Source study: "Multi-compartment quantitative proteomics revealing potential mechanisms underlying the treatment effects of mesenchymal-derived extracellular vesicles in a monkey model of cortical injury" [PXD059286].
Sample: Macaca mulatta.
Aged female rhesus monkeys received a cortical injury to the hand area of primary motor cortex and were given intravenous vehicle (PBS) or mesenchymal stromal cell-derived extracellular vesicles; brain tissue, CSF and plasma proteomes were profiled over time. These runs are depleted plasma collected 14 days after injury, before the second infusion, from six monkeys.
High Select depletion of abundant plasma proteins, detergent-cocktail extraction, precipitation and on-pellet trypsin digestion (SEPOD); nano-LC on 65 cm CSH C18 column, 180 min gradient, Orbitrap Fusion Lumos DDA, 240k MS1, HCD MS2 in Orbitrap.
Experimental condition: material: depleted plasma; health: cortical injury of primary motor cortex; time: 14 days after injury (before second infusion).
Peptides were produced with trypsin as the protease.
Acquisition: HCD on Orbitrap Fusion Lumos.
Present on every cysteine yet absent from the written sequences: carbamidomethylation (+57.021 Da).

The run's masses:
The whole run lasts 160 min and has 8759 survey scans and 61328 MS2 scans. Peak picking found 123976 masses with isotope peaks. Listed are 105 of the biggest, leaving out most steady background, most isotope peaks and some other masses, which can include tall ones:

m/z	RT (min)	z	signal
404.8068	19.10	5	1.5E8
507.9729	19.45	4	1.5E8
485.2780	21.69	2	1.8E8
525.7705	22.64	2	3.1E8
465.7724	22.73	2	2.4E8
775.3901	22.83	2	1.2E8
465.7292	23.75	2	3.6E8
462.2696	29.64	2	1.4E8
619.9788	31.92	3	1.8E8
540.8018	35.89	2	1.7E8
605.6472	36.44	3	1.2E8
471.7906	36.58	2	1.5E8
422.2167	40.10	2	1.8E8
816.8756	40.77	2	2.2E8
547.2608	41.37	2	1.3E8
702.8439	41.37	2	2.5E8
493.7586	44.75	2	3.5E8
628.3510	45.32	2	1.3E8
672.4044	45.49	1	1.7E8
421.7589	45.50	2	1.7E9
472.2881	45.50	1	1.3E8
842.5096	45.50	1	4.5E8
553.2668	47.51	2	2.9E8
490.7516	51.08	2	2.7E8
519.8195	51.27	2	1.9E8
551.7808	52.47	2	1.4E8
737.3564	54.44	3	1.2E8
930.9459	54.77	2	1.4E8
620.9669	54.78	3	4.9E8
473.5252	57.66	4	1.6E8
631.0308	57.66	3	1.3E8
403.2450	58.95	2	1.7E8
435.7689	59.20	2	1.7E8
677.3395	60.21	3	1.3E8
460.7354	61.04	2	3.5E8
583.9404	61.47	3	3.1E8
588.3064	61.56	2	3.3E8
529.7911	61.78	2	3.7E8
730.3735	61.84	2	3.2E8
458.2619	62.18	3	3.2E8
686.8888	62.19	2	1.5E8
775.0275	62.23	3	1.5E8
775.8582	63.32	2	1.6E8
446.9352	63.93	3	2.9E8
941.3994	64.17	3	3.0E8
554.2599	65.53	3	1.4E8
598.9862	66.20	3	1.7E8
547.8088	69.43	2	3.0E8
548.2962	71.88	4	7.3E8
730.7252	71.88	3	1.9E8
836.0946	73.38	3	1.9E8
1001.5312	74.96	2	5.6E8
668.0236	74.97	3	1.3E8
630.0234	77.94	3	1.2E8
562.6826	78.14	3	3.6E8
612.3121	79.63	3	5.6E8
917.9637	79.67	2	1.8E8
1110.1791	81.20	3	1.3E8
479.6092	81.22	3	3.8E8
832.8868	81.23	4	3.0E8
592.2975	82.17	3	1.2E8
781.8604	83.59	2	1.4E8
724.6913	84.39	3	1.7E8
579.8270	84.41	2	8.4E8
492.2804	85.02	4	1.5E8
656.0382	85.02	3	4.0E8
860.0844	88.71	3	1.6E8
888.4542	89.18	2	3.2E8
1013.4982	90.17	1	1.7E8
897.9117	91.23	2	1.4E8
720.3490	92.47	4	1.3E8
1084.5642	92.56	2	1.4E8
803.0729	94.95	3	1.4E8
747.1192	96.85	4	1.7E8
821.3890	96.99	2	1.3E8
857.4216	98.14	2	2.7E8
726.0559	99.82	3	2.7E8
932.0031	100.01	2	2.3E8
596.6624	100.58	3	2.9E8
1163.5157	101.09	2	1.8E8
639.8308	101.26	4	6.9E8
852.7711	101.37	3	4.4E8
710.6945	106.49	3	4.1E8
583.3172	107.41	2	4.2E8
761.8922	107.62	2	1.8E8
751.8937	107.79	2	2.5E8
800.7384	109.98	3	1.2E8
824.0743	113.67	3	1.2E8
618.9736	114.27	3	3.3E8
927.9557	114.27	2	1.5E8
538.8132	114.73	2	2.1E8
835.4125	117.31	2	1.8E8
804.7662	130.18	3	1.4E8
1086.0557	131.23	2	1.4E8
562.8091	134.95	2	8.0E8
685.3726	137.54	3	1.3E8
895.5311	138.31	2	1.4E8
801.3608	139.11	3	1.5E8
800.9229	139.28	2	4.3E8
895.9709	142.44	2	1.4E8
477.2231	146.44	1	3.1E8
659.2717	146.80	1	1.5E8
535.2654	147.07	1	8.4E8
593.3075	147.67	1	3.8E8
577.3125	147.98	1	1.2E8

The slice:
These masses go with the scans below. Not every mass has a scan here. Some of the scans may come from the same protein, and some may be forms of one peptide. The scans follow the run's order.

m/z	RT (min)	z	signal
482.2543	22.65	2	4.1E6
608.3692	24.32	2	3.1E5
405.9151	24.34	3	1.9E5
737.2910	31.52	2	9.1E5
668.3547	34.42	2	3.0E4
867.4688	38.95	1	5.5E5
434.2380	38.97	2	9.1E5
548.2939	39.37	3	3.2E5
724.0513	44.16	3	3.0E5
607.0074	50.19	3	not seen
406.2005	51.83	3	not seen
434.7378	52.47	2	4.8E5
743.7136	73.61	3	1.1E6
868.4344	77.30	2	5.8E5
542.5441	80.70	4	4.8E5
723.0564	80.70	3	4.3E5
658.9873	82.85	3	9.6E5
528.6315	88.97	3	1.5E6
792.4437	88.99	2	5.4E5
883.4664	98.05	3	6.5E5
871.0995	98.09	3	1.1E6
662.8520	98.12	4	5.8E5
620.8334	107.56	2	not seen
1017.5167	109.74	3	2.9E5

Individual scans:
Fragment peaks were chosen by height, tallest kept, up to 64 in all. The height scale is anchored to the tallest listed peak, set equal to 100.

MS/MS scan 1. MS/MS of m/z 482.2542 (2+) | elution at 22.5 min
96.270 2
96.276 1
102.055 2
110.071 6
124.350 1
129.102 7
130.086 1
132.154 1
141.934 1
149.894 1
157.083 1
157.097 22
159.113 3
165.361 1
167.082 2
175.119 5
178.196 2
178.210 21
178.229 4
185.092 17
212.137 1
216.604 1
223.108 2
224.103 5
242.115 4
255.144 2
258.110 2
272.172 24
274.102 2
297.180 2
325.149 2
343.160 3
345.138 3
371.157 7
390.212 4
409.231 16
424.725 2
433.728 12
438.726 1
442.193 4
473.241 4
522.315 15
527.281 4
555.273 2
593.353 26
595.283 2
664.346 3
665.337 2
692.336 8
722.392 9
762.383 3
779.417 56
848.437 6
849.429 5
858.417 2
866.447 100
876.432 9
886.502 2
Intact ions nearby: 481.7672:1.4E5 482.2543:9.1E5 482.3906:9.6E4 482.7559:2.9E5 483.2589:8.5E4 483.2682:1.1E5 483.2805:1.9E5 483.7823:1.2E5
Matched peaks:
- 175.119: y1
- 272.172: y2
- 779.417: y8
- 390.212: y8++
- 866.447: y9
- 433.728: y9++
- 185.092: b2
- 595.283: b7
- 692.336: b8
- 255.144: y2-NH3
- 665.337: y7-NH3
- 762.383: y8-NH3
- 848.437: y9-H2O
- 849.429: y9-NH3
- 424.725: y9-H2O++
- 167.082: b2-H2O
- 157.097: a2
- 664.346: a8
Call: PSPANGAPPR
Est. probability: 30%
Could also be: SPPANGAPPR, 10%
The peaks leave doubt about the order of one residue pair.

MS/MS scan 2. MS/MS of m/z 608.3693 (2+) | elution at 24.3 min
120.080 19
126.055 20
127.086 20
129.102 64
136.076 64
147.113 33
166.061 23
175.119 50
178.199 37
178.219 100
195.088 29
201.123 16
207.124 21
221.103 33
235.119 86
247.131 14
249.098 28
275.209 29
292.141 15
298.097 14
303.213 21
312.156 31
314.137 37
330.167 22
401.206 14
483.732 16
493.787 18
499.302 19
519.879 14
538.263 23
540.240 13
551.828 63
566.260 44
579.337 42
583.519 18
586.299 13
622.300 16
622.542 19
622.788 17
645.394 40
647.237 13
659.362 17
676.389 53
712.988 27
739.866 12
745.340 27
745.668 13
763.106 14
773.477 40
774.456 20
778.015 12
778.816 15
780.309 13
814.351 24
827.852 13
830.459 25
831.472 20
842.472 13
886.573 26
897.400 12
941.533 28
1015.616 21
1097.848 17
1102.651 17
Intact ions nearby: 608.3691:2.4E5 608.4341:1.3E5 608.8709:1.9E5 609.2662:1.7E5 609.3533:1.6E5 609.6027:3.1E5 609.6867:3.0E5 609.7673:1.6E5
Matched peaks:
- 147.113: y1
- 275.209: y2
- 645.394: y6
- 886.573: y8
- 1015.616: y9
- 1102.651: y10
- 551.828: y10++
- 201.123: b2
- 330.167: b3
- 842.472: b8
- 941.533: b9
- 129.102: y1-H2O
- 499.302: y9-H2O++
- 312.156: b3-H2O
Call: ISELKAEAVKK
Est. probability: 99%
Could also be: n/a
From: Insulin-like growth factor-binding protein 5 (IGFBP5, F6YKJ0)

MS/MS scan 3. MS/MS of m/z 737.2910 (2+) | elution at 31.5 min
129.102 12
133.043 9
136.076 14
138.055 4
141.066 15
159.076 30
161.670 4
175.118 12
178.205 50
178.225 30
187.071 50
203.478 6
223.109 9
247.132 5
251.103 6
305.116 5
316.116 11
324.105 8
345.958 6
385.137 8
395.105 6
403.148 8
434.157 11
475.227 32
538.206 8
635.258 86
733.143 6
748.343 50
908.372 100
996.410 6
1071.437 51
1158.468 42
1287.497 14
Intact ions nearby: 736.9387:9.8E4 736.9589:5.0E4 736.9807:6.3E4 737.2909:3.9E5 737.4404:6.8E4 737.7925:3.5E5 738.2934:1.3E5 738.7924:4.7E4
Matched peaks:
- 175.118: y1
- 475.227: y4
- 635.258: y5
- 748.343: y6
- 908.372: y7
- 1071.437: y8
- 1158.468: y9
- 187.071: b2
- 316.116: b3
- 403.148: b4
- 385.137: b4-H2O
- 159.076: a2
- 223.109: int. SY-CO
- 251.103: int. SY
- 434.157: int. CIC
- 133.043: imm(C(cam))
- 136.076: imm(Y)
Call: GEESYCICGNER
Est. probability: 99%
Could also be: n/a
From: PZP alpha-2-macroglobulin like (LOC100430319, A0A1D5QF45)

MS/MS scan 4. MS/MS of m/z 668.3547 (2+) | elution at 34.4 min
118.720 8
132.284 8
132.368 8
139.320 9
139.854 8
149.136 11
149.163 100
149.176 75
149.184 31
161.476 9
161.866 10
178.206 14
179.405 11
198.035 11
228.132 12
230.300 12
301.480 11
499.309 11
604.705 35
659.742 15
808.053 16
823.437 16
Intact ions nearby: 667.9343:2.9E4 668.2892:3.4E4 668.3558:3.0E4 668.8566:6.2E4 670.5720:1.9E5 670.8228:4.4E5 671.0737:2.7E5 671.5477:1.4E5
Matched peaks:
- 823.437: y8
- 228.132: b2
Call: NLDGISHAPNAVK
Est. probability: 60%
Could also be: n/a
From: folate gamma-glutamyl hydrolase (GGH, F7E4X1), if the peptide is right

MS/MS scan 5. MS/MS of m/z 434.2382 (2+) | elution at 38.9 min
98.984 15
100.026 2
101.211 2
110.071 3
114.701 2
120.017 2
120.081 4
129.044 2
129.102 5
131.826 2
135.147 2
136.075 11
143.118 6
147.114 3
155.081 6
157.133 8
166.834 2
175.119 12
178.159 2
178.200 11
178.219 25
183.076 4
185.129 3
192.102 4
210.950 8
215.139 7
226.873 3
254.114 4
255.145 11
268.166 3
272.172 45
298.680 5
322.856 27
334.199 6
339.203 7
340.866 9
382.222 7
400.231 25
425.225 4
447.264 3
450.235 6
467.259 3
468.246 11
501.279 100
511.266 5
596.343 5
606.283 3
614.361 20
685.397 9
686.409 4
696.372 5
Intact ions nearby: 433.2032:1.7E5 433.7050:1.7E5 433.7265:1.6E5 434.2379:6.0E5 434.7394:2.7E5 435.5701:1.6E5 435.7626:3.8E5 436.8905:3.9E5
Matched peaks:
- 175.119: y1
- 272.172: y2
- 400.231: y3
- 501.279: y4
- 614.361: y5
- 685.397: y6
- 183.076: b2
- 254.114: b3
- 468.246: b5
- 255.145: y2-NH3
- 382.222: y3-H2O
- 298.680: y5-H2O++
- 334.199: y6-H2O++
- 450.235: b5-H2O
- 155.081: a2
- 157.133: int. AL-CO
- 185.129: int. AL
- 215.139: int. LT
Call: [-17.0265]-QAALTQPR
Est. probability: 99%
Could also be: n/a
From: a variant or close relative of Ig-like domain-containing protein (F6QX58)

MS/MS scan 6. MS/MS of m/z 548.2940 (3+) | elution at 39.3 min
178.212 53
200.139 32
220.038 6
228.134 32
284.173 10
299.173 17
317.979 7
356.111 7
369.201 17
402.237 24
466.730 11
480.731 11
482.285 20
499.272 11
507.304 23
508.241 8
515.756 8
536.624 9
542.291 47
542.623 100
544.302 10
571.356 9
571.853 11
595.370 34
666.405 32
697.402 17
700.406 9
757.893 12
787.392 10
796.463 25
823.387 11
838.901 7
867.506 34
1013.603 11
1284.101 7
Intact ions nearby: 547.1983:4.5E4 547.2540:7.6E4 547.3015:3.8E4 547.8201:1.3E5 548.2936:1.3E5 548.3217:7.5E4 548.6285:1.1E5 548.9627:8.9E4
Matched peaks:
- 369.201: y3
- 482.285: y4
- 595.370: y5
- 666.405: y6
- 402.237: y7++
- 1013.603: y9
- 507.304: y9++
- 571.356: y10++
- 356.111: b3-NH3
- 823.387: b7-NH3
- 480.731: b8-NH3++
- 515.756: b9-H2O++
- 542.291: prec-H2O+++
- 542.623: prec-NH3+++
- 571.853: y10++ 13C
Call: QDEEKPLHALLHGR
Est. probability: 99%
Could also be: n/a
From: Insulin-like growth factor-binding protein 5 (IGFBP5, F6YKJ0)

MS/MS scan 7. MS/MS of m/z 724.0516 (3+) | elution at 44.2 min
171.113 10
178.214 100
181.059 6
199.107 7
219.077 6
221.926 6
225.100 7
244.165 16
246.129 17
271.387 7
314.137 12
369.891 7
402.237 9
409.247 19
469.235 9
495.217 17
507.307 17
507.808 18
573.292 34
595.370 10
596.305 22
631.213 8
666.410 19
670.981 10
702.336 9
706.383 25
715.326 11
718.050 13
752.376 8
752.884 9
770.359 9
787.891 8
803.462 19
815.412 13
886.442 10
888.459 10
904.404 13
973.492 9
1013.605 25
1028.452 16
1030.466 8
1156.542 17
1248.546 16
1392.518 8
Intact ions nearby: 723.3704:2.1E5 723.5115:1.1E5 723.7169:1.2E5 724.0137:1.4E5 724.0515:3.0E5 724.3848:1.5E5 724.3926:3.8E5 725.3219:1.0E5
Matched peaks:
- 595.370: y5
- 666.410: y6
- 803.462: y7
- 402.237: y7++
- 1013.605: y9
- 507.307: y9++
- 770.359: b6
- 1028.452: b8
- 1156.542: b9
- 752.376: b12++
- 787.891: b13++
- 246.129: a2
- 718.050: prec-NH3+++
- 507.808: y9++ 13C
- 752.884: b12++ 13C
Call: CLPRQDEEKPLHALLHGR at M+1
Est. probability: 90%
Could also be: n/a
From: Insulin-like growth factor-binding protein 5 (IGFBP5, F6YKJ0)

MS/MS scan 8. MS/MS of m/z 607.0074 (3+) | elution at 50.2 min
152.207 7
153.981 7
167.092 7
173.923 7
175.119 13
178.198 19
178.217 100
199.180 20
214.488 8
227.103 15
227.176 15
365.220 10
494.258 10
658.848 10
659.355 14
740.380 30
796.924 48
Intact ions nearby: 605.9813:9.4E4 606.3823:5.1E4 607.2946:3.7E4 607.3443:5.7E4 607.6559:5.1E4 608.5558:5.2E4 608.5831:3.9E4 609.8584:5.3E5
Matched peaks:
- 175.119: y1
- 658.848: y12++
- 740.380: y13++
- 796.924: y14++
- 227.176: b2
- 199.180: a2
- 659.355: y12++ 13C
Call: LLIYEVSKRPSGVSDR
Est. probability: 90%
Could also be: n/a
From: Ig-like domain-containing protein (F6QX58)

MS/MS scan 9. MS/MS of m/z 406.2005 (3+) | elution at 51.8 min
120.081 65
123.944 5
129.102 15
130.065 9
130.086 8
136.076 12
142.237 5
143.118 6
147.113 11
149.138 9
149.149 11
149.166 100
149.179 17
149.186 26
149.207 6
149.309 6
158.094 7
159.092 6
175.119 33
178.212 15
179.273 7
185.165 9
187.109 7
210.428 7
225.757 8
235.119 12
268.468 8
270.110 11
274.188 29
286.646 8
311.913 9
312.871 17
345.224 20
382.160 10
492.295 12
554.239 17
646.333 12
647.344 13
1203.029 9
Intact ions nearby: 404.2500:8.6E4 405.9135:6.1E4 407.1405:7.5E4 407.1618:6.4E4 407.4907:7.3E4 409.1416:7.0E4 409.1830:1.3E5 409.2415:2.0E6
Matched peaks:
- 175.119: y1
- 274.188: y2
- 345.224: y3
- 492.295: y4
- 235.119: b2
- 554.239: b5
- 158.094: y1-NH3
- 646.333: y6-NH3
- 270.110: int. PGD
- 120.081: imm(F)
Call: HPGDFGNFAVR
Est. probability: 99%
Could also be: n/a
From: Superoxide dismutase [Cu-Zn] (SOD3, F7H9D9)

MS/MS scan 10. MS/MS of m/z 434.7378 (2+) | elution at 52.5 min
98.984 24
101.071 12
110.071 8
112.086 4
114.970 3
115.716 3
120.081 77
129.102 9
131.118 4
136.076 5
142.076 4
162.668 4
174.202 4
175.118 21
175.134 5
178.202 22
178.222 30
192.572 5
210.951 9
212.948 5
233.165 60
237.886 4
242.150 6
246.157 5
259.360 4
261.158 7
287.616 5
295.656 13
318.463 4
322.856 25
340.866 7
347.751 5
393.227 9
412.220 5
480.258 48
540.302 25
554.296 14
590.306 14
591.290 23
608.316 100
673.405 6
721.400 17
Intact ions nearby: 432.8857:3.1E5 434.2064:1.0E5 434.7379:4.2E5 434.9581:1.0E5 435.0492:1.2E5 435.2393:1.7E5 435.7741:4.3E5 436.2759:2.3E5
Matched peaks:
- 175.118: y1
- 246.157: y2
- 393.227: y3
- 480.258: y4
- 608.316: y5
- 721.400: y6
- 261.158: b2
- 590.306: y5-H2O
- 591.290: y5-NH3
- 295.656: y5-H2O++
- 233.165: a2
- 242.150: int. LQ
- 101.071: imm(Q)
- 112.086: imm(R-NH3)
- 120.081: imm(F)
Call: FLQSFAR
Est. probability: 99%
Could also be: n/a
From: Multimerin-1 (MMRN1, F6RIY8)

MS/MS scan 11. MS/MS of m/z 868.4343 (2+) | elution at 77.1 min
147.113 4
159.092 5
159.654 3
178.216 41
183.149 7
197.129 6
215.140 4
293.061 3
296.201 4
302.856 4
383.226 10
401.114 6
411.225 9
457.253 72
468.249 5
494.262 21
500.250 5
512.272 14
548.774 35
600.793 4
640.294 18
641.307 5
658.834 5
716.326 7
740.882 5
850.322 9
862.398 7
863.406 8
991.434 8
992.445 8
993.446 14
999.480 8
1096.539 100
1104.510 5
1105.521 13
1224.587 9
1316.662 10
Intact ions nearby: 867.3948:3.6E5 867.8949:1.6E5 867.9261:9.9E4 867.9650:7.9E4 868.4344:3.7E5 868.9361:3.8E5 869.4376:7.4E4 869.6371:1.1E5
Matched peaks:
- 457.253: y4
- 716.326: y7
- 999.480: y10
- 500.250: y10++
- 1096.539: y11
- 548.774: y11++
- 1224.587: y12
- 411.225: b4
- 512.272: b5
- 494.262: b5-H2O
- 383.226: a4
- 197.129: int. LT-H2O
- 215.140: int. LT
- 468.249: int. PPSVS
Call: [-17.0265]-QSVLTQPPSVSGDPGQR
Est. probability: 90%
Could also be: n/a
From: Ig-like domain-containing protein (A0A5F8ADD2)

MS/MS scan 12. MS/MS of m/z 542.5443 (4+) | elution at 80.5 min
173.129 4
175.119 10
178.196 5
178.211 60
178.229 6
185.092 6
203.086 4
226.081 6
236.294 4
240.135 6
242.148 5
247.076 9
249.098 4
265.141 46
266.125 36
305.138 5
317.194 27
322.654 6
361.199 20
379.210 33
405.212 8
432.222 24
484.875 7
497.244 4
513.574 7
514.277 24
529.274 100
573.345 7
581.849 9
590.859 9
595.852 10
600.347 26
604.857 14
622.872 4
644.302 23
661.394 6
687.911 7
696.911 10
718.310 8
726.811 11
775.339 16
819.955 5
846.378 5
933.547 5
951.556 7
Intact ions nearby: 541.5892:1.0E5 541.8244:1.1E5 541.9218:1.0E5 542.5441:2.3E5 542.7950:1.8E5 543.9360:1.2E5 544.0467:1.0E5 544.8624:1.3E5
Matched peaks:
- 175.119: y1
- 317.194: y3
- 432.222: y4
- 529.274: y5
- 265.141: y5++
- 644.302: y6
- 322.654: y6++
- 775.339: y7
- 846.378: y8
- 951.556: b8
- 604.857: b11++
- 661.394: b12++
- 696.911: b13++
- 819.955: b15++
- 226.081: b2-H2O
- 933.547: b8-H2O
- 595.852: b11-H2O++
- 687.911: b13-H2O++
- 203.086: int. AM
- 247.076: int. MD
Call: ENQKKPLIGTVLAMDPDAAR
Est. probability: 90%
Could also be: n/a
From: Cadherin-5 (CDH5, F6RFA8)

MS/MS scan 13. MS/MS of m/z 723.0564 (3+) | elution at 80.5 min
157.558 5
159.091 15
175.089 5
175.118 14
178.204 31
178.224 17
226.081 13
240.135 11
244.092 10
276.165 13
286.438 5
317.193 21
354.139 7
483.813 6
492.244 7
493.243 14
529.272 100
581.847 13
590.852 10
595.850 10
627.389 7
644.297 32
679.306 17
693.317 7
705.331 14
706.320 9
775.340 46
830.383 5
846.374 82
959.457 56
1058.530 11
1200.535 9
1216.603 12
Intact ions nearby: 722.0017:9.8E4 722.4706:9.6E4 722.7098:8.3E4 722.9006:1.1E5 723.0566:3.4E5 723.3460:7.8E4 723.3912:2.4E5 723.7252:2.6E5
Same neutral mass as scan 12, at another charge and at about the same time. The peaks in common include scan 12's y1, y3, y5, y6, y7 and y8.
Matched peaks:
- 175.118: y1
- 317.193: y3
- 529.272: y5
- 644.297: y6
- 775.340: y7
- 846.374: y8
- 959.457: y9
- 1058.530: y10
- 1216.603: y12
- 244.092: b2
- 226.081: b2-H2O
- 354.139: b3-H2O
- 595.850: b11-H2O++
Call: ENQKKPLIGTVLAMDPDAAR
Est. probability: 99%
Could also be: n/a
From: Cadherin-5 (CDH5, F6RFA8)

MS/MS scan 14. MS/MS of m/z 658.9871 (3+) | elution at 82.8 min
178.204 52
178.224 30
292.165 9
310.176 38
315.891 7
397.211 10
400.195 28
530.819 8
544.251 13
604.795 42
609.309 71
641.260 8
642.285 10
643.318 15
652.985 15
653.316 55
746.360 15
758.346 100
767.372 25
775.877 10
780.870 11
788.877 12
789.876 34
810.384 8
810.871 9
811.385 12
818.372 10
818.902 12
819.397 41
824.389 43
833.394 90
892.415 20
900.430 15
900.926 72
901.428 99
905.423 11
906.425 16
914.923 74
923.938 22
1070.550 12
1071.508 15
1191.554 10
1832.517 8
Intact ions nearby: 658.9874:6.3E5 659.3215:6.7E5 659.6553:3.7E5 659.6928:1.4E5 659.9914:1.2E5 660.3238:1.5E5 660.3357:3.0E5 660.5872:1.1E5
Matched peaks:
- 310.176: y2
- 397.211: y3
- 767.372: y6
- 1070.550: y8
- 609.309: y9++
- 400.195: b3
- 544.251: b5
- 643.318: b6
- 758.346: b7
- 905.423: b8
- 604.795: b10++
- 653.316: b11++
- 746.360: b12++
- 789.876: b13++
- 833.394: b14++
- 914.923: b15++
- 292.165: y2-H2O
- 900.926: y15-H2O++
- 1191.554: b10-NH3
- 780.870: b13-H2O++
- 824.389: b14-H2O++
- 906.425: b15-NH3++
- 652.985: prec-H2O+++
- 901.428: y15-H2O++ 13C
Call: RQDGSVDFFRPWSSYK
Est. probability: 99%
Could also be: n/a
From: Ficolin 3 (FCN3, A0A5F7ZYX8)

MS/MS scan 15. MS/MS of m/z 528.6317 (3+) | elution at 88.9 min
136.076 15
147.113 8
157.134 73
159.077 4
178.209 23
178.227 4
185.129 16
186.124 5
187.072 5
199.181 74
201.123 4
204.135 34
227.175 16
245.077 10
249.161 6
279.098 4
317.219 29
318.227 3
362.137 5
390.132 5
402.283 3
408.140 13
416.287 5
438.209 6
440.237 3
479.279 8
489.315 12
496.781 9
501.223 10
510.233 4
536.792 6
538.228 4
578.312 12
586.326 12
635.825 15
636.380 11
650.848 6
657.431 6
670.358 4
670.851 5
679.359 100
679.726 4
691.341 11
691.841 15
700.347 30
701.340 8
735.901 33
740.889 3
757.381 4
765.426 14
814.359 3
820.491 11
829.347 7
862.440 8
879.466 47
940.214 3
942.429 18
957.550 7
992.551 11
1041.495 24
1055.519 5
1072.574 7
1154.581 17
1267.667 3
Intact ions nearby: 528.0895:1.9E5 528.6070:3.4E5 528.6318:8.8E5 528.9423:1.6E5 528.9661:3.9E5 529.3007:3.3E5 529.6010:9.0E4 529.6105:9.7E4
Matched peaks:
- 147.113: y1
- 204.135: y2
- 317.219: y3
- 416.287: y4
- 657.431: y6
- 820.491: y7
- 957.550: y8
- 479.279: y8++
- 1072.574: y9
- 536.792: y9++
- 586.326: y10++
- 650.848: y11++
- 679.359: y12++
- 735.901: y13++
- 227.175: b2
- 1055.519: b9
- 1267.667: b11
- 186.124: y2-H2O
- 670.358: y12-H2O++
- 670.851: y12-NH3++
- 199.181: a2
- 159.077: int. GE-CO
- 187.072: int. GE
- 136.076: imm(Y)
Call: LLGEVDHYQLVLGK
Est. probability: 99%
Could also be: n/a
From: Ficolin 3 (FCN3, A0A5F7ZYX8)
Probable second peptide in the scan: AIEDYINEFSVRK (3+), giving b2 185.129, y3 402.283, y4 489.315, y5 636.380, y6 765.426, y7 879.466, y8 992.551

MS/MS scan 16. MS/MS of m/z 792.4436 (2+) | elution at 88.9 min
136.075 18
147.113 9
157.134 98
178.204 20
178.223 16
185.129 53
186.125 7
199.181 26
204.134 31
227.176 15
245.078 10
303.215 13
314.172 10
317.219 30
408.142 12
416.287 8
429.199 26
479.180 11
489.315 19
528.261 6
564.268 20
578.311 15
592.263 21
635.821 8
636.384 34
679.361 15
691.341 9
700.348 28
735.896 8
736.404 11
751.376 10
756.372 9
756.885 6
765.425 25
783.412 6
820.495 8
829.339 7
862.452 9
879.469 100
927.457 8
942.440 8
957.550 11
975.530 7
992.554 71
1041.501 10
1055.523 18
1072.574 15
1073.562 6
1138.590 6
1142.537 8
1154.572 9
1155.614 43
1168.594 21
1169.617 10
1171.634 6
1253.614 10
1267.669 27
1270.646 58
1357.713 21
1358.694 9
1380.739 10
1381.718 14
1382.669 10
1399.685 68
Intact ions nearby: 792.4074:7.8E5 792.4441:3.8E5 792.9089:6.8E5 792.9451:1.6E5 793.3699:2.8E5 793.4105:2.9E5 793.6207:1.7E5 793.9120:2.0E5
Same neutral mass as scan 15, at another charge and at about the same time. Recurring here: scan 15's y2, y3, y4, y7, y8, y9, y12++ and y13++.
Matched peaks:
- 147.113: y1
- 204.134: y2
- 317.219: y3
- 416.287: y4
- 820.495: y7
- 957.550: y8
- 1072.574: y9
- 1171.634: y10
- 1357.713: y12
- 679.361: y12++
- 735.896: y13++
- 227.176: b2
- 927.457: b8
- 1055.523: b9
- 528.261: b9++
- 1168.594: b10
- 1267.669: b11
- 1380.739: b12
- 186.125: y2-H2O
- 199.181: a2
- 136.075: imm(Y)
- 736.404: y13++ 13C
Call: LLGEVDHYQLVLGK
Est. probability: 99%
Could also be: n/a
From: Ficolin 3 (FCN3, A0A5F7ZYX8)
Probable second peptide in the scan: AIEDYINEFSVRK (2+), giving b2 185.129, y2 303.215, b3 314.172, b4 429.199, y4 489.315, b5 592.263, y5 636.384, y6 765.425, y7 879.469, y8 992.554, y9 1155.614, y10 1270.646, y11 1399.685

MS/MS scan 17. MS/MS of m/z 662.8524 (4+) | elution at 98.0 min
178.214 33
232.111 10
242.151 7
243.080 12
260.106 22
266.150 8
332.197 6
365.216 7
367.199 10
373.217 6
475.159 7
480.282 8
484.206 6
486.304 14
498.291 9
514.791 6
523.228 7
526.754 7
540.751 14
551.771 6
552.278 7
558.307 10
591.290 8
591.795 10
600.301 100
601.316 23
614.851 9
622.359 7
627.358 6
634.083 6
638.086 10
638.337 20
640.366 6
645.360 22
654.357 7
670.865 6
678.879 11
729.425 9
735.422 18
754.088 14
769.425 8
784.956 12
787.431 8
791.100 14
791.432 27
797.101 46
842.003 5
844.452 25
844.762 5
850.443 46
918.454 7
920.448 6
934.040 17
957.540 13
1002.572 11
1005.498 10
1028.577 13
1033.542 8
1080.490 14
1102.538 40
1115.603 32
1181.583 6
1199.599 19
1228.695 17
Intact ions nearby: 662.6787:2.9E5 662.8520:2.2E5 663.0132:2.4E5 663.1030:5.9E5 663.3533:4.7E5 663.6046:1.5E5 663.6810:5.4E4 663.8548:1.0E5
Matched peaks:
- 373.217: y3
- 486.304: y4
- 729.425: y6
- 365.216: y6++
- 844.452: y7
- 957.540: y8
- 1028.577: y9
- 514.791: y9++
- 1115.603: y10
- 558.307: y10++
- 1228.695: y11
- 614.851: y11++
- 678.879: y12++
- 735.422: y13++
- 784.956: y14++
- 934.040: y17++
- 1002.572: y18++
- 754.088: y21+++
- 797.101: y22+++
- 850.443: y23+++
- 638.086: y23++++
- 260.106: b2
- 484.206: b9++
- 1080.490: b10
- 540.751: b10++
- 232.111: a2
- 242.151: int. QL
- 475.159: int. CENA
- 638.337: y23++++ 13C
Call: VCENAAHGQLVLQISAIDKDITPR
Est. probability: 99%
Could also be: n/a
From: Cadherin-5 (CDH5, F6RFA8)
Probable second peptide in the scan: AAPSVTLFPPSSEELQANK (3+), giving b7 640.366, b8 787.431, y8 918.454, y10 1102.538, y11 1199.599

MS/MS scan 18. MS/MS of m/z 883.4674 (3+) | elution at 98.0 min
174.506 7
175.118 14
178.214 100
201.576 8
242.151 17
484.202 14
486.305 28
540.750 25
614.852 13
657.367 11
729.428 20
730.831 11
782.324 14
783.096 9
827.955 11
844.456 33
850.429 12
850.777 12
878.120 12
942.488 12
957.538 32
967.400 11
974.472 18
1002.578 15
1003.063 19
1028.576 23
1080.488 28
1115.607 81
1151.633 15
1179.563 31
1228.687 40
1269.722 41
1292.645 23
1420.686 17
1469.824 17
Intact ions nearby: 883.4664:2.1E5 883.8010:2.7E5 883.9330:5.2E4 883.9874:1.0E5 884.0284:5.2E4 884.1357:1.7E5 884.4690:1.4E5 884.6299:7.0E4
Same neutral mass as scan 17, in a different charge state and at about the same time. Recurring here: that scan's y6, y7, y8, y9, y10, y11, y11++ and y18++.
Matched peaks:
- 175.118: y1
- 486.305: y4
- 729.428: y6
- 844.456: y7
- 957.538: y8
- 1028.576: y9
- 1115.607: y10
- 1228.687: y11
- 614.852: y11++
- 1469.824: y13
- 1002.578: y18++
- 782.324: b7
- 967.400: b9
- 484.202: b9++
- 1080.488: b10
- 540.750: b10++
- 1179.563: b11
- 1292.645: b12
- 1420.686: b13
- 242.151: int. QL
Call: VCENAAHGQLVLQISAIDKDITPR
Est. probability: 99%
Could also be: n/a
From: Cadherin-5 (CDH5, F6RFA8)

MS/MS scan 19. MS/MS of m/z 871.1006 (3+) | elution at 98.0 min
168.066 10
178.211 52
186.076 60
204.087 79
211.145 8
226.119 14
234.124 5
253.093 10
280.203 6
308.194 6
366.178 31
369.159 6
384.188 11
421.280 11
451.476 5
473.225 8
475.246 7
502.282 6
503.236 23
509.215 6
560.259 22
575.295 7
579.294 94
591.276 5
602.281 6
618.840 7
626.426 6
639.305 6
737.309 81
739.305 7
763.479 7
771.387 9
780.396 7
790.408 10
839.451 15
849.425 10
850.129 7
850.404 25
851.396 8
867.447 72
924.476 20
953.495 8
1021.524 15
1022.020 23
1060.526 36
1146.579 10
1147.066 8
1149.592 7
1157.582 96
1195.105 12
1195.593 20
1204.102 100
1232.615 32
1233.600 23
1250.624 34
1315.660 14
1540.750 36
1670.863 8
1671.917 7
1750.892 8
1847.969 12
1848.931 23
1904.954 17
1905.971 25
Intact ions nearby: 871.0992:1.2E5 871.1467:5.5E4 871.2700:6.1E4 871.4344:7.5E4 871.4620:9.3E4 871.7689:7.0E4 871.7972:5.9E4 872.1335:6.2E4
Matched peaks: none
Call: unknown

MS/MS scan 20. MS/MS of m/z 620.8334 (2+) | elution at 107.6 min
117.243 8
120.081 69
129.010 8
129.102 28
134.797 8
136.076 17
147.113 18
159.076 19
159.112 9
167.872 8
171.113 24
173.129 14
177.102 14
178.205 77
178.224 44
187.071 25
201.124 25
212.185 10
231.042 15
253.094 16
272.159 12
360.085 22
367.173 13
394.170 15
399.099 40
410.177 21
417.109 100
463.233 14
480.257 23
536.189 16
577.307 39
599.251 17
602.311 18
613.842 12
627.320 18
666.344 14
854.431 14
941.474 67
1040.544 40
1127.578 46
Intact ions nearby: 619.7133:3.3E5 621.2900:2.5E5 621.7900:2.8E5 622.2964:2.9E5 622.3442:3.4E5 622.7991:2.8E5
Matched peaks:
- 147.113: y1
- 627.320: y5
- 854.431: y7
- 941.474: y8
- 1040.544: y9
- 1127.578: y10
- 201.124: b2
- 129.102: y1-H2O
- 173.129: a2
- 120.081: imm(F)
Call: ISVSNIDFAFK
Est. probability: 99%
Could also be: n/a
From: Serpin domain-containing protein (EGK_18507, G7MW31)

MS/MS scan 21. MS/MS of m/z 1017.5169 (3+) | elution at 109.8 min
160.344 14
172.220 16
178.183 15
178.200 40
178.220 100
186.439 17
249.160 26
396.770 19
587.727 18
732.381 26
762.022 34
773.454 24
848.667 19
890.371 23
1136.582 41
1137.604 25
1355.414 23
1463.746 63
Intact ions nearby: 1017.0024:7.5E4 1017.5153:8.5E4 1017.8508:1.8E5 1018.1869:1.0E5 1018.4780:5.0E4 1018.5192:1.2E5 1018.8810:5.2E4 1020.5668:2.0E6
Matched peaks:
- 773.454: y7
- 1136.582: y10
- 1463.746: y13
- 732.381: y13++
- 249.160: a2
Call: YLEEQLTNLIQNQPETPEHPEVTSLK
Est. probability: 60%
Could also be: n/a
From: Angiopoietin-related protein 3 (ANGPTL3, A0A5F8ASA0), if the peptide is right

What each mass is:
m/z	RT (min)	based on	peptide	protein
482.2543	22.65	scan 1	PSPANGAPPR (only a guess)	-
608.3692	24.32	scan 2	ISELKAEAVKK	IGFBP5
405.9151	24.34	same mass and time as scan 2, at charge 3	ISELKAEAVKK	IGFBP5
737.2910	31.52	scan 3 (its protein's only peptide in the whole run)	GEESYCICGNER	PZP alpha-2-macroglobulin like (A0A1D5QF45) (rests on one peptide)
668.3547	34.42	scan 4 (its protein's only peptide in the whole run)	NLDGISHAPNAVK (uncertain)	GGH, if the peptide is right (rests on one peptide)
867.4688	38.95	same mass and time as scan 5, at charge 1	[-17.0265]-QAALTQPR	a variant or close relative of Ig-like domain-containing protein (F6QX58)
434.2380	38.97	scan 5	[-17.0265]-QAALTQPR	a variant or close relative of Ig-like domain-containing protein (F6QX58)
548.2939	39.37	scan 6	QDEEKPLHALLHGR	IGFBP5
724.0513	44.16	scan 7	CLPRQDEEKPLHALLHGR at M+1	IGFBP5
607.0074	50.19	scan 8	LLIYEVSKRPSGVSDR	Ig-like domain-containing protein (F6QX58)
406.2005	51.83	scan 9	HPGDFGNFAVR	SOD3
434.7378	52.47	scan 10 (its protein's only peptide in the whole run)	FLQSFAR	MMRN1 (rests on one peptide)
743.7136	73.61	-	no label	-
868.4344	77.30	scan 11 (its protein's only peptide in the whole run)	[-17.0265]-QSVLTQPPSVSGDPGQR	Ig-like domain-containing protein (A0A5F8ADD2) (rests on one peptide)
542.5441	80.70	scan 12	ENQKKPLIGTVLAMDPDAAR	CDH5
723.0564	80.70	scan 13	ENQKKPLIGTVLAMDPDAAR	CDH5
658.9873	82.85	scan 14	RQDGSVDFFRPWSSYK	FCN3
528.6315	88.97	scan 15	LLGEVDHYQLVLGK	FCN3
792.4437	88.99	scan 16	LLGEVDHYQLVLGK	FCN3
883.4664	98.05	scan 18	VCENAAHGQLVLQISAIDKDITPR	CDH5
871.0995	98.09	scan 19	no label	-
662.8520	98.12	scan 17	VCENAAHGQLVLQISAIDKDITPR	CDH5
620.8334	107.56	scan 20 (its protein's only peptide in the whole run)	ISVSNIDFAFK	Serpin domain-containing protein (G7MW31) (rests on one peptide)
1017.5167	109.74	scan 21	YLEEQLTNLIQNQPETPEHPEVTSLK (uncertain)	ANGPTL3, if the peptide is right

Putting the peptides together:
- Scans 2, 6 and 7: 3 peptides of Insulin-like growth factor-binding protein 5 (IGFBP5, F6YKJ0). These scans cover residues 80-97 and 144-154 of its 272 residues.
- Scans 5 and 8: 2 peptides of Ig-like domain-containing protein (F6QX58) or of its close relatives.
- Scans 12, 13, 17 and 18: 2 peptides of Cadherin-5 (CDH5, F6RFA8). These scans cover residues 384-403 and 488-511 of its 785 residues.
- Scans 14, 15 and 16: 2 peptides of Ficolin 3 (FCN3, A0A5F7ZYX8). These scans cover residues 157-172 and 221-234 of its 320 residues.